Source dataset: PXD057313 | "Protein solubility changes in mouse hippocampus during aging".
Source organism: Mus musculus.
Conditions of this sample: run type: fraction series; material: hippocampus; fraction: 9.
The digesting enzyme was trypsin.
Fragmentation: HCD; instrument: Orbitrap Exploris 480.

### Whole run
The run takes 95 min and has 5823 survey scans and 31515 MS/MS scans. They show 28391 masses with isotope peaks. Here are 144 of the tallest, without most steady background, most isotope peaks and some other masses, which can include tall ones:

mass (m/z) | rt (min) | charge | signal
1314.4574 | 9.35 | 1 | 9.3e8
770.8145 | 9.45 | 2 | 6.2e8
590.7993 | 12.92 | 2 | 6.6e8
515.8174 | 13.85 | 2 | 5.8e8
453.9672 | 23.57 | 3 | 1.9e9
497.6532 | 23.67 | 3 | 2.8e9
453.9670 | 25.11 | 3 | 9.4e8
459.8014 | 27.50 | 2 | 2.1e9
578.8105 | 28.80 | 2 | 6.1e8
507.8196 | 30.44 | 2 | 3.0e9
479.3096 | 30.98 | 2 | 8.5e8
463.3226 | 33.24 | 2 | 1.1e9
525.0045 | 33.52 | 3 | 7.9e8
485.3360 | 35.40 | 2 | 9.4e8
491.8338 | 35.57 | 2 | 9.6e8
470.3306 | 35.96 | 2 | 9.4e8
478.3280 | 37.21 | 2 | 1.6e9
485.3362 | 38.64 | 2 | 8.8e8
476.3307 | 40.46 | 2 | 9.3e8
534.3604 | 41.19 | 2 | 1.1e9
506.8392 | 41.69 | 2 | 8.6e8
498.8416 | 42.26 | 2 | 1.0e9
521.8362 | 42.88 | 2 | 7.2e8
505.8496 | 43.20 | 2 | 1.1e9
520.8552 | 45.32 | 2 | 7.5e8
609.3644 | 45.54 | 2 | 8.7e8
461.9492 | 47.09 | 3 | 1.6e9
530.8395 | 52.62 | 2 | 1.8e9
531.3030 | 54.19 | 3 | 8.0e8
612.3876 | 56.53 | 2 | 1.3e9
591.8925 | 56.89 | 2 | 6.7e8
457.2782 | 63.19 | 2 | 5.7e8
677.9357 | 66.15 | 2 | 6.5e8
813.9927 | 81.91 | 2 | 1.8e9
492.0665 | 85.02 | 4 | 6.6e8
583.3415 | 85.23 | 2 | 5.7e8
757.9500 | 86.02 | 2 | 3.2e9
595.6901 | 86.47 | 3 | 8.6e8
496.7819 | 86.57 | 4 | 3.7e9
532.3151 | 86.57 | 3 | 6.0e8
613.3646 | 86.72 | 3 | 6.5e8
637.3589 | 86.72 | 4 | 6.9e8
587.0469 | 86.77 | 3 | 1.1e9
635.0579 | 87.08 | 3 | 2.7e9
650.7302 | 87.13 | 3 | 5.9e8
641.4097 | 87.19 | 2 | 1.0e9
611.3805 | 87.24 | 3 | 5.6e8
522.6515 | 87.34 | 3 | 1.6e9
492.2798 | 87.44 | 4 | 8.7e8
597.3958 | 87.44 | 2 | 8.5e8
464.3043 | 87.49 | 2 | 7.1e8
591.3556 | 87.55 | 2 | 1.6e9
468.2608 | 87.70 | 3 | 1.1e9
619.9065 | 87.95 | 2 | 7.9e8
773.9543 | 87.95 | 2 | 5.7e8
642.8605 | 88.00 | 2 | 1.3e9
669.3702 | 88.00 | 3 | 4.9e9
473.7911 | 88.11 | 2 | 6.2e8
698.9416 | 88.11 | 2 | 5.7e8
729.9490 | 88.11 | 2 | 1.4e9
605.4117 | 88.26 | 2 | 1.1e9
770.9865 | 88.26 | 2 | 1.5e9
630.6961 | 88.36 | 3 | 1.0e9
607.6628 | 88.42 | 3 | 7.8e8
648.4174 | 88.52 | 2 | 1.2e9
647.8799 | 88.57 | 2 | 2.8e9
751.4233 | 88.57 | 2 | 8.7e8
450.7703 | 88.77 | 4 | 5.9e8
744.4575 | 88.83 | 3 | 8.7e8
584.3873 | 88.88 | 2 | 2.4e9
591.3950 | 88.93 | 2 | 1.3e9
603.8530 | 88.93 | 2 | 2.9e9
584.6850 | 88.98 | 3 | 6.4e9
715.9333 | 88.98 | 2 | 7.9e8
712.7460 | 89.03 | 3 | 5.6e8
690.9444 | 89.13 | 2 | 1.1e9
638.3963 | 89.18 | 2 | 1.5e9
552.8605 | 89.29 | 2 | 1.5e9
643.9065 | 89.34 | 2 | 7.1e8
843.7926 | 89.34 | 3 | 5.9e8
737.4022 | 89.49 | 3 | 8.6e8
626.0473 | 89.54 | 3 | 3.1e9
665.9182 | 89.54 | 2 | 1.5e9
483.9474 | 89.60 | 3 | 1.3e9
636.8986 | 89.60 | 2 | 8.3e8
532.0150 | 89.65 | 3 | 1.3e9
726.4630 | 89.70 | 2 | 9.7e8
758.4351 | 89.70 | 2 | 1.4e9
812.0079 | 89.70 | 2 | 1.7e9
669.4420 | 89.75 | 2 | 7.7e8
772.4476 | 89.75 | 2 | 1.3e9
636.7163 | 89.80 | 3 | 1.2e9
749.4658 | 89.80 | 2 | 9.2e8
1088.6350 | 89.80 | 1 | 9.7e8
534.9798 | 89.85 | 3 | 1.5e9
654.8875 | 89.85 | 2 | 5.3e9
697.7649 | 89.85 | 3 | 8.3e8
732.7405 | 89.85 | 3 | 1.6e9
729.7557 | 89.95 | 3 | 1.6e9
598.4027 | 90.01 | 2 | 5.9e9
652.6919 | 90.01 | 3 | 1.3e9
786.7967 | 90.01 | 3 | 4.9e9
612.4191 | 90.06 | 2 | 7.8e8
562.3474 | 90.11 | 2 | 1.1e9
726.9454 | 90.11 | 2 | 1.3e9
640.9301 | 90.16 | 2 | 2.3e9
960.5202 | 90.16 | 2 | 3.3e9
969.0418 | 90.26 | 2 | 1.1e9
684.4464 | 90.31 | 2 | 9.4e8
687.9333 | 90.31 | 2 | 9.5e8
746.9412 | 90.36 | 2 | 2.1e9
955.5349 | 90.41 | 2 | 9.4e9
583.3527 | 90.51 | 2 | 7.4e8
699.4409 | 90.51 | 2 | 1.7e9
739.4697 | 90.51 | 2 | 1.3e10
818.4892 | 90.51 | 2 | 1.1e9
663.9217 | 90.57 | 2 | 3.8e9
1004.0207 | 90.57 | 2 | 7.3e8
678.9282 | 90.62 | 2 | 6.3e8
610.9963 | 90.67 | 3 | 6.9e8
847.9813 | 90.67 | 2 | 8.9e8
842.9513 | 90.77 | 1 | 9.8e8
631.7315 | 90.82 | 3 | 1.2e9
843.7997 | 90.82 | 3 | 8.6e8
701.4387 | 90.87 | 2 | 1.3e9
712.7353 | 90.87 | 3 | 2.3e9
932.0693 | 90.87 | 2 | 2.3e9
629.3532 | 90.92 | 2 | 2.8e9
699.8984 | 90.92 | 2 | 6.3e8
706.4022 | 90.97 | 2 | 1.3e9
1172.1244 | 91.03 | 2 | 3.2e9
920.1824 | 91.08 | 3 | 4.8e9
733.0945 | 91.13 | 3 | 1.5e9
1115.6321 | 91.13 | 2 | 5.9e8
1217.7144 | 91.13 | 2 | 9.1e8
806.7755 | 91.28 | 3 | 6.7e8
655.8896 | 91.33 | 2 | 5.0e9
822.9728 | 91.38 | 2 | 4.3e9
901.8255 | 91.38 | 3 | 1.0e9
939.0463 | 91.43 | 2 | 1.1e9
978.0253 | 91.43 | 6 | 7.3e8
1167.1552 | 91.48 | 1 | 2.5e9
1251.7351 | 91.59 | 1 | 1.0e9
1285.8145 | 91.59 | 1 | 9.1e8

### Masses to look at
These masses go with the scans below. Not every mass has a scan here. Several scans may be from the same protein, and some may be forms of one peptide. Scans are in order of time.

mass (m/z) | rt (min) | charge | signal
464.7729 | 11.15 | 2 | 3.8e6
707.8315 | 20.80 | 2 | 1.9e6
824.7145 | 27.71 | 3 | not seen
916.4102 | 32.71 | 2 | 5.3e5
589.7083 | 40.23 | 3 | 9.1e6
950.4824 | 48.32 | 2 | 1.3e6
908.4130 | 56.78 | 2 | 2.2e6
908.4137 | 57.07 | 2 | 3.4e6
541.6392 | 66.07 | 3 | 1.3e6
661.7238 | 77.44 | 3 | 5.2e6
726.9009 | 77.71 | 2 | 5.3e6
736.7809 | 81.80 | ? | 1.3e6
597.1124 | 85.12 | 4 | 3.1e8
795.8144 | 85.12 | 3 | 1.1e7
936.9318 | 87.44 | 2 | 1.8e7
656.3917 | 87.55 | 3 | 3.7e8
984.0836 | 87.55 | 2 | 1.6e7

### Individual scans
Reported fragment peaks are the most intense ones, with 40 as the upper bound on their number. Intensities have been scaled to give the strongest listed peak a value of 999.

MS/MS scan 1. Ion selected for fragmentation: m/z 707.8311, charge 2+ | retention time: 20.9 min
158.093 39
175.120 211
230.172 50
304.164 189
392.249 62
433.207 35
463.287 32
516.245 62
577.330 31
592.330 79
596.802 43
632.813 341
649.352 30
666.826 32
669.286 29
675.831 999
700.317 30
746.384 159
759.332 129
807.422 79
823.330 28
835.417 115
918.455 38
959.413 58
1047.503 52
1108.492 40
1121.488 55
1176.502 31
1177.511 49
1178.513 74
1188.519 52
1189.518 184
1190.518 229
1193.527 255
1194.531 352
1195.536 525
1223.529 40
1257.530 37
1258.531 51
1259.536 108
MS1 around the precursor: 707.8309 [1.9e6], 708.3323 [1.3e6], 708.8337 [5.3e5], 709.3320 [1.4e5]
Best hit: [TMTpro]-SAEGGEM[Oxidation]EER
Confidence in the match: confident
Source protein: Calcium-transporting ATPase (Atp2b3, Q0VF55)
Peak identities:
mz,ion
158.09,y_1-NH3
175.12,y_1
304.16,y_2
392.25,b_1
433.21,y_3
463.29,b_2
516.25,y_4-CH4SO
592.33,b_3
649.35,b_4
675.83,parent-CH4SO++
759.33,y_7-CH4SO
807.42,a_6
823.33,y_7
835.42,b_6
918.46,b_7-CH4SO
959.41,y_9-CH4SO
1047.50,b_8-CH4SO

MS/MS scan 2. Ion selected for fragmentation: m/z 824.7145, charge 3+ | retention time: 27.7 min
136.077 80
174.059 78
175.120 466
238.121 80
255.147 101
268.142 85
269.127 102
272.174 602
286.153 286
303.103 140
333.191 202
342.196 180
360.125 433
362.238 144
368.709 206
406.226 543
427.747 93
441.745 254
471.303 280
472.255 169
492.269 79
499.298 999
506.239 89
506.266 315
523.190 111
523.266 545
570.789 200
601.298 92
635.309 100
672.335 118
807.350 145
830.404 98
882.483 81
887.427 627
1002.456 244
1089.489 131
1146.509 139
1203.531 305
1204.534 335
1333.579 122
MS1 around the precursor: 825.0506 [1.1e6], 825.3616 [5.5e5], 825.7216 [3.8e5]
Best hit: [TMTpro]-GHPSAGAEEEGGSDGSAAEAEPR
Confidence in the match: confident
Source protein: Eukaryotic translation initiation factor 3 subunit B (Eif3b, Q8JZQ9)
Peak identities:
mz,ion
175.12,y_1
255.15,y_2-NH3
272.17,y_2
333.19,b_4-H2O++
342.20,b_4++
362.24,b_1
368.71,b_5-H2O++
406.23,b_6++
441.75,b_7++
471.30,a_2
472.26,y_4
499.30,b_2
506.27,b_8++
570.79,b_9++
601.30,y_5
635.31,b_10++
672.34,y_6
830.40,y_8
882.48,b_7
887.43,y_9
1002.46,y_10
1089.49,y_11
1146.51,y_12
1203.53,y_13
1204.53,y_13 isotope

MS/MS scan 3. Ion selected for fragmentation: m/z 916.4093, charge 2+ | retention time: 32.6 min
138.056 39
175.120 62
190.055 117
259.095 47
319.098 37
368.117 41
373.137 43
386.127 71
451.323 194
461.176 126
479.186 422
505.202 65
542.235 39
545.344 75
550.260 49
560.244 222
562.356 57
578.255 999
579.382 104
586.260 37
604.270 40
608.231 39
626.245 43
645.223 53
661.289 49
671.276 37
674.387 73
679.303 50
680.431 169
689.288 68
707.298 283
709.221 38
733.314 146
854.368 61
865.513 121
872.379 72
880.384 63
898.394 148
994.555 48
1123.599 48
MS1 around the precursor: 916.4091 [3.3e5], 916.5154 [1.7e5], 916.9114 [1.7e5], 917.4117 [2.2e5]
Best hit: [Acetyl]-M[Oxidation]EENM[Oxidation]EEGQTQK[TMTpro]
Confidence in the match: confident
Source protein: Neuronal membrane glycoprotein M6-a (Gpm6a, P35802)
Peak identities:
mz,ion
190.06,b_1
319.10,b_2
373.14,int(EEN)
451.32,y_1
562.36,y_2-NH3
579.38,y_2
645.22,b_5-CH4SO
680.43,y_3
709.22,b_5
865.51,y_5
994.56,y_6
1123.60,y_7

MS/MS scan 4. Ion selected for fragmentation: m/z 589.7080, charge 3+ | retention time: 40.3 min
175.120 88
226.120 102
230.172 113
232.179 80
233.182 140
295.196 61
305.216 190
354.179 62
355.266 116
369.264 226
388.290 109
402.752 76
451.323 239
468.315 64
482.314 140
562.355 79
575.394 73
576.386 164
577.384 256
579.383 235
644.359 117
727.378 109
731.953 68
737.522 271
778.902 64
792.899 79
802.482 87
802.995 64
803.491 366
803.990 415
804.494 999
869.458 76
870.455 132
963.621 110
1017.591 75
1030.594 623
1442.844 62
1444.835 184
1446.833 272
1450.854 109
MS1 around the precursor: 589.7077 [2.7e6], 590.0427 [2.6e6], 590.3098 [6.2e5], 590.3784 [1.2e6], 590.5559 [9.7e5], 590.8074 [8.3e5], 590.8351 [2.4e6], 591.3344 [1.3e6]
Best hit: [TMTpro]-K[TMTpro]PEPQQK[TMTpro]
Confidence in the match: fairly confident
Source protein: a variant or close relative of SRSF protein kinase 2 (Srpk2, O54781)
Peak identities:
mz,ion
226.12,int(PQ)
305.22,cleaved tag
354.18,int(PQQ)
369.26,b_1++
402.75,y_4++
451.32,y_1
482.31,b_3++
562.36,y_2-NH3
579.38,y_2
737.52,b_1
804.49,y_4
963.62,b_3
1030.59,y_6

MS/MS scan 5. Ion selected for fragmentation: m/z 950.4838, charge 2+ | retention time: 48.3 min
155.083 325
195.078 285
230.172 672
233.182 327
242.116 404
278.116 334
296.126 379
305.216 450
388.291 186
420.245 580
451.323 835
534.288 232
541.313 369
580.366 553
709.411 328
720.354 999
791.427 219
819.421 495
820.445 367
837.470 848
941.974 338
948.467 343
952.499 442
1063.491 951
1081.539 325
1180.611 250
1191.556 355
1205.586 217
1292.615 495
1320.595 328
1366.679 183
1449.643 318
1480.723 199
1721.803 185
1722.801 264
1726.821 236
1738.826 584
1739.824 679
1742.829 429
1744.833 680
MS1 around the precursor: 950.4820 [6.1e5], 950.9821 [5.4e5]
Best hit: [TMTpro]-DNGEVEDQEEK[TMTpro]
Confidence in the match: confident
Source protein: SRSF protein kinase 2 (Srpk2, O54781)
Peak identities:
mz,ion
305.22,cleaved tag
420.25,b_1
451.32,y_1
534.29,b_2
580.37,y_2
709.41,y_3
720.35,b_4
791.43,a_5
819.42,b_5
820.45,y_4-NH3
837.47,y_4
941.97,parent-NH3++
948.47,b_6
952.50,y_5
1063.49,b_7
1081.54,y_6
1180.61,y_7
1191.56,b_8
1320.60,b_9
1366.68,y_9
1449.64,b_10
1480.72,y_10

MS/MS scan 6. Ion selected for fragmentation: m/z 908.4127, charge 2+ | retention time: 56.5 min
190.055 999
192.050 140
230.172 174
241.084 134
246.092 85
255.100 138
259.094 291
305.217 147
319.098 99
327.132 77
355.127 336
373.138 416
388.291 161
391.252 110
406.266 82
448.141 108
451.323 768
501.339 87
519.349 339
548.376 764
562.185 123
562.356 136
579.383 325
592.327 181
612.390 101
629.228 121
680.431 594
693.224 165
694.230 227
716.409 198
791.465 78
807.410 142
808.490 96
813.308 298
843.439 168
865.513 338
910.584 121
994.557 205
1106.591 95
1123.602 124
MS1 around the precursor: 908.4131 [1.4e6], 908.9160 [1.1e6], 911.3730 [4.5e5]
Compared with scan 3, the neutral mass is about 15.99 Da lighter. Recurring here: scan 3's b_1, b_2, y_1, y_2, y_3, y_5, y_6 and y_7. Moved by the same mass: scan 3's b_5 to 693.22.
Best hit: [Acetyl]-M[Oxidation]EENMEEGQTQK[TMTpro]
Confidence in the match: confident
Source protein: Neuronal membrane glycoprotein M6-a (Gpm6a, P35802)
Peak identities:
mz,ion
190.06,b_1
241.08,int(EE-H2O)
246.09,int(NM)
255.10,b_2-CH4SO
259.09,int(EE)
305.22,cleaved tag
319.10,b_2
355.13,int(EEN-H2O)
373.14,int(EEN)
448.14,b_3
451.32,y_1
562.19,b_4
562.36,y_2-NH3
579.38,y_2
629.23,b_5-CH4SO
680.43,y_3
693.22,b_5
791.47,y_4-NH3
808.49,y_4
865.51,y_5
994.56,y_6
1123.60,y_7

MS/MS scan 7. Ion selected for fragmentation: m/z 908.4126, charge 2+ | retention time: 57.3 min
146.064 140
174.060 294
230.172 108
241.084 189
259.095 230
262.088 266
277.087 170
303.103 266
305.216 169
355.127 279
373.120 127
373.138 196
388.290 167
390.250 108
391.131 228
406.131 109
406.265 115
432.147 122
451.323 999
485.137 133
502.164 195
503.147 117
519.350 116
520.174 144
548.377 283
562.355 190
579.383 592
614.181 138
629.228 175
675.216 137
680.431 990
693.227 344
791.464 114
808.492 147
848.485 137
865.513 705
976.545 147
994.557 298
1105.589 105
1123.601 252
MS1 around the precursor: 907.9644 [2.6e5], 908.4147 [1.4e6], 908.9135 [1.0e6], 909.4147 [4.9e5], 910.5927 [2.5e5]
Same precursor as scan 6. A modification may sit on another residue here, which would move the fragments between the two sites. Shared peaks include scan 6's b_5, y_1, y_2, y_3, y_4, y_5, y_6 and y_7.
Best hit: [Acetyl]-MEENM[Oxidation]EEGQTQK[TMTpro]
Confidence in the match: confident
Source protein: Neuronal membrane glycoprotein M6-a (Gpm6a, P35802)
Peak identities:
mz,ion
146.06,a_1
174.06,b_1
241.08,int(EE-H2O)
259.10,int(EE)
262.09,int(NM[Oxidation])
277.09,int(M[Oxidation]E)
303.10,b_2
305.22,cleaved tag
355.13,int(EEN-H2O)
373.12,int(ENM[Oxidation]-H2O)
373.14,int(EEN)
391.13,int(ENM[Oxidation])
406.13,int(M[Oxidation]EE)
432.15,b_3
451.32,y_1
520.17,int(EENM[Oxidation])
562.36,y_2-NH3
579.38,y_2
629.23,b_5-CH4SO
675.22,b_5-H2O
680.43,y_3
693.23,b_5
791.46,y_4-NH3
808.49,y_4
848.49,y_5-NH3
865.51,y_5
976.55,y_6-H2O
994.56,y_6
1105.59,y_7-H2O
1123.60,y_7

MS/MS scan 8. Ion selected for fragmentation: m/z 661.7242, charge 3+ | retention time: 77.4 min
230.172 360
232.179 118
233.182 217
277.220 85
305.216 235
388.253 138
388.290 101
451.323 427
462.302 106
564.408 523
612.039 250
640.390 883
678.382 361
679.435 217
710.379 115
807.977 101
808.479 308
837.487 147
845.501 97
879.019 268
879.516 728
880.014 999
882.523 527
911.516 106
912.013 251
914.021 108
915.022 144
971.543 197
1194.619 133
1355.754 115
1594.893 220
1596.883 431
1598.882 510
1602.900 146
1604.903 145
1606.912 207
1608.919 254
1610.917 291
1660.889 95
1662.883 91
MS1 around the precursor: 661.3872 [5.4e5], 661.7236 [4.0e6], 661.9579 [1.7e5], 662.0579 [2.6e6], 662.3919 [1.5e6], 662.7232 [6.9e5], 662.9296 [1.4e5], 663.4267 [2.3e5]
Best hit: [TMTpro]-M[Oxidation]QK[TMTpro]YEDIK[TMTpro]
Confidence in the match: confident
Source protein: Neuronal membrane glycoprotein M6-a (Gpm6a, P35802)
Peak identities:
mz,ion
305.22,cleaved tag
451.32,y_1
564.41,y_2
640.39,parent-CH4SO+++
679.44,y_3
710.38,b_6++
808.48,y_4
971.54,y_5
1355.75,b_6-CH4SO

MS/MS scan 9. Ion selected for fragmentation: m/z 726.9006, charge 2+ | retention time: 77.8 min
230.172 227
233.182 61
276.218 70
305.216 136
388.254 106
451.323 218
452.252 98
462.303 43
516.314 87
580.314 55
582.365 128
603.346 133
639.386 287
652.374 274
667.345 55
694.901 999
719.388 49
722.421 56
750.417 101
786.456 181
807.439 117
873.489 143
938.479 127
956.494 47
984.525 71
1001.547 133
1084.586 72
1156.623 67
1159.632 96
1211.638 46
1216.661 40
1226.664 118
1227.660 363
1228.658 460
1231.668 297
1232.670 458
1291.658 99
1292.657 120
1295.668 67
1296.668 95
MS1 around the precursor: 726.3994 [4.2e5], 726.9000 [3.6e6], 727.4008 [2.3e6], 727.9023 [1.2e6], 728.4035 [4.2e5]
Best hit: [TMTpro]-M[Oxidation]QSFGMK[TMTpro]
Confidence in the match: confident
Source protein: D-3-phosphoglycerate dehydrogenase (Phgdh, Q61753)
Peak identities:
mz,ion
305.22,cleaved tag
451.32,y_1
452.25,b_1
516.31,b_2-CH4SO
580.31,b_2
582.37,y_2
603.35,b_3-CH4SO
639.39,y_3
667.35,b_3
694.90,parent-CH4SO++
750.42,b_4-CH4SO
786.46,y_4
807.44,b_5-CH4SO
873.49,y_5
938.48,b_6-CH4SO
984.53,y_6-NH3
1001.55,y_6

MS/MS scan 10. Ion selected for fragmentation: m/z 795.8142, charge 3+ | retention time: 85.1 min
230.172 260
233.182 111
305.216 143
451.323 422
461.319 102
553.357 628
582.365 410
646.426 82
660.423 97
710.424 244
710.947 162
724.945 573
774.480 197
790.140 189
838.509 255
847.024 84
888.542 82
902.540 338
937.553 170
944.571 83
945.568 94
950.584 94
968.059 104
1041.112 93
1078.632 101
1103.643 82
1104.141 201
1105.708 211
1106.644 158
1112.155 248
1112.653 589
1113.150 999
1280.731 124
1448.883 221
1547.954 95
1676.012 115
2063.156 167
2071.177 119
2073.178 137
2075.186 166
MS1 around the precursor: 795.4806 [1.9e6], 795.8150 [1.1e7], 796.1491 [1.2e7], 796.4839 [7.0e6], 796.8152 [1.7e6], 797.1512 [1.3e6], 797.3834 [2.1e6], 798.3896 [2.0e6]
Best hit: [TMTpro]-RK[TMTpro]PDTIEVQQMK[TMTpro]
Confidence in the match: confident
Source protein: Moesin (Msn, P26041) (or a close relative)
Peak identities:
mz,ion
305.22,cleaved tag
451.32,y_1
461.32,b_1
553.36,b_4++
582.37,y_2
660.42,b_6++
710.42,y_3
724.95,b_7++
774.48,b_8++
790.14,parent-NH3+++
838.51,b_9++
902.54,b_10++
937.55,y_5
968.06,b_11++
1105.71,b_4
1280.73,y_8
1448.88,b_7
1547.95,b_8
1676.01,b_9

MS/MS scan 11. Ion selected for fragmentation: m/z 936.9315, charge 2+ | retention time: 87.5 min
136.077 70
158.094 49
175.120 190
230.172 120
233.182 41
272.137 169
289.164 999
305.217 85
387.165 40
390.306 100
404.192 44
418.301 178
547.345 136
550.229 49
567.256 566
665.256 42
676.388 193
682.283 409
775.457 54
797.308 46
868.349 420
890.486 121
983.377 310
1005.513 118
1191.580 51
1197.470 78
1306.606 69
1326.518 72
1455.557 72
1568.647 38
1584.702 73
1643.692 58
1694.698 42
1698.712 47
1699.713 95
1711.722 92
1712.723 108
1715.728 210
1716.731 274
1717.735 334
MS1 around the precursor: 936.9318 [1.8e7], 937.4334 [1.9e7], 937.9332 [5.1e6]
Best hit: [TMTpro]-LEEVDDADDYDNR
Confidence in the match: confident
Source protein: Calpain-1 catalytic subunit (Capn1, O35350)
Peak identities:
mz,ion
136.08,imm Y
158.09,y_1-NH3
175.12,y_1
272.14,y_2-NH3
289.16,y_2
305.22,cleaved tag
387.17,y_3-NH3
390.31,a_1
404.19,y_3
418.30,b_1
547.35,b_2
550.23,y_4-NH3
567.26,y_4
665.26,y_5-NH3
676.39,b_3
682.28,y_5
775.46,b_4
797.31,y_6
868.35,y_7
890.49,b_5
983.38,y_8
1005.51,b_6
1191.58,b_8
1197.47,y_10
1306.61,b_9
1326.52,y_11
1455.56,y_12
1584.70,b_11

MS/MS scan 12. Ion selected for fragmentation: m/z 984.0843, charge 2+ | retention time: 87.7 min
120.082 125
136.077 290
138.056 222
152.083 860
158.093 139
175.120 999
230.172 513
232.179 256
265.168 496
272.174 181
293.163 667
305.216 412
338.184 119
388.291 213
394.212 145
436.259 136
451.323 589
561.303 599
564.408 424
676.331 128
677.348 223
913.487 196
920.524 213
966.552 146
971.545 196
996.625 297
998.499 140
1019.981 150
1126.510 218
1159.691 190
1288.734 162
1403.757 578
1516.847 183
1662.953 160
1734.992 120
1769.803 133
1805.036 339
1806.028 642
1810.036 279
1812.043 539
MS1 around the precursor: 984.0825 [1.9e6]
Relative to scan 8, the neutral mass is about 16.00 Da lighter. Shared peaks include scan 8's y_1, y_2 and y_5.
Best hit: [TMTpro]-MQK[TMTpro]YEDIK[TMTpro]
Confidence in the match: confident
Source protein: Neuronal membrane glycoprotein M6-a (Gpm6a, P35802)
Peak identities:
mz,ion
136.08,imm Y
305.22,cleaved tag
436.26,b_1
451.32,y_1
564.41,y_2
971.55,y_5
996.63,b_3
1159.69,b_4
1288.73,b_5
1403.76,b_6
1516.85,b_7

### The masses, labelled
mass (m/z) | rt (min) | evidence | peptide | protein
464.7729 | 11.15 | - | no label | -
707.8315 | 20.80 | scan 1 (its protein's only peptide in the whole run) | [TMTpro]-SAEGGEM[Oxidation]EER | Atp2b3 (rests on one peptide)
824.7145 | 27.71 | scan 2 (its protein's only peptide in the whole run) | [TMTpro]-GHPSAGAEEEGGSDGSAAEAEPR | Eif3b (rests on one peptide)
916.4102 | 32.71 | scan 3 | [Acetyl]-M[Oxidation]EENM[Oxidation]EEGQTQK[TMTpro] | Gpm6a
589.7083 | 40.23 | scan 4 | [TMTpro]-K[TMTpro]PEPQQK[TMTpro] | a variant or close relative of Srpk2
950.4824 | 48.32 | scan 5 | [TMTpro]-DNGEVEDQEEK[TMTpro] | Srpk2
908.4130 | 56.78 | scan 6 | [Acetyl]-M[Oxidation]EENMEEGQTQK[TMTpro] | Gpm6a
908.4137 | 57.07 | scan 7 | [Acetyl]-MEENM[Oxidation]EEGQTQK[TMTpro] | Gpm6a
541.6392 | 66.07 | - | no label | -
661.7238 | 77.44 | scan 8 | [TMTpro]-M[Oxidation]QK[TMTpro]YEDIK[TMTpro] | Gpm6a
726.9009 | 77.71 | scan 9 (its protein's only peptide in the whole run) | [TMTpro]-M[Oxidation]QSFGMK[TMTpro] | Phgdh (rests on one peptide)
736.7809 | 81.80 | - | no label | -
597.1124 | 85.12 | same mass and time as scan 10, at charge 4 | [TMTpro]-RK[TMTpro]PDTIEVQQMK[TMTpro] | Msn (or a close relative)
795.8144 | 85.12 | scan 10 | [TMTpro]-RK[TMTpro]PDTIEVQQMK[TMTpro] | Msn (or a close relative)
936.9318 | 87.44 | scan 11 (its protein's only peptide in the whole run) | [TMTpro]-LEEVDDADDYDNR | Capn1 (rests on one peptide)
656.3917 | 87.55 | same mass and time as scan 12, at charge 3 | [TMTpro]-MQK[TMTpro]YEDIK[TMTpro] | Gpm6a
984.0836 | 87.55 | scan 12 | [TMTpro]-MQK[TMTpro]YEDIK[TMTpro] | Gpm6a

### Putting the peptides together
- Scans 3, 6, 7, 8 and 12: 2 peptides of Neuronal membrane glycoprotein M6-a (Gpm6a, P35802). These scans cover residues 1-12 and 248-255 of its 278 residues.
- Scans 4 and 5: 2 peptides of SRSF protein kinase 2 (Srpk2, O54781) or of its close relatives.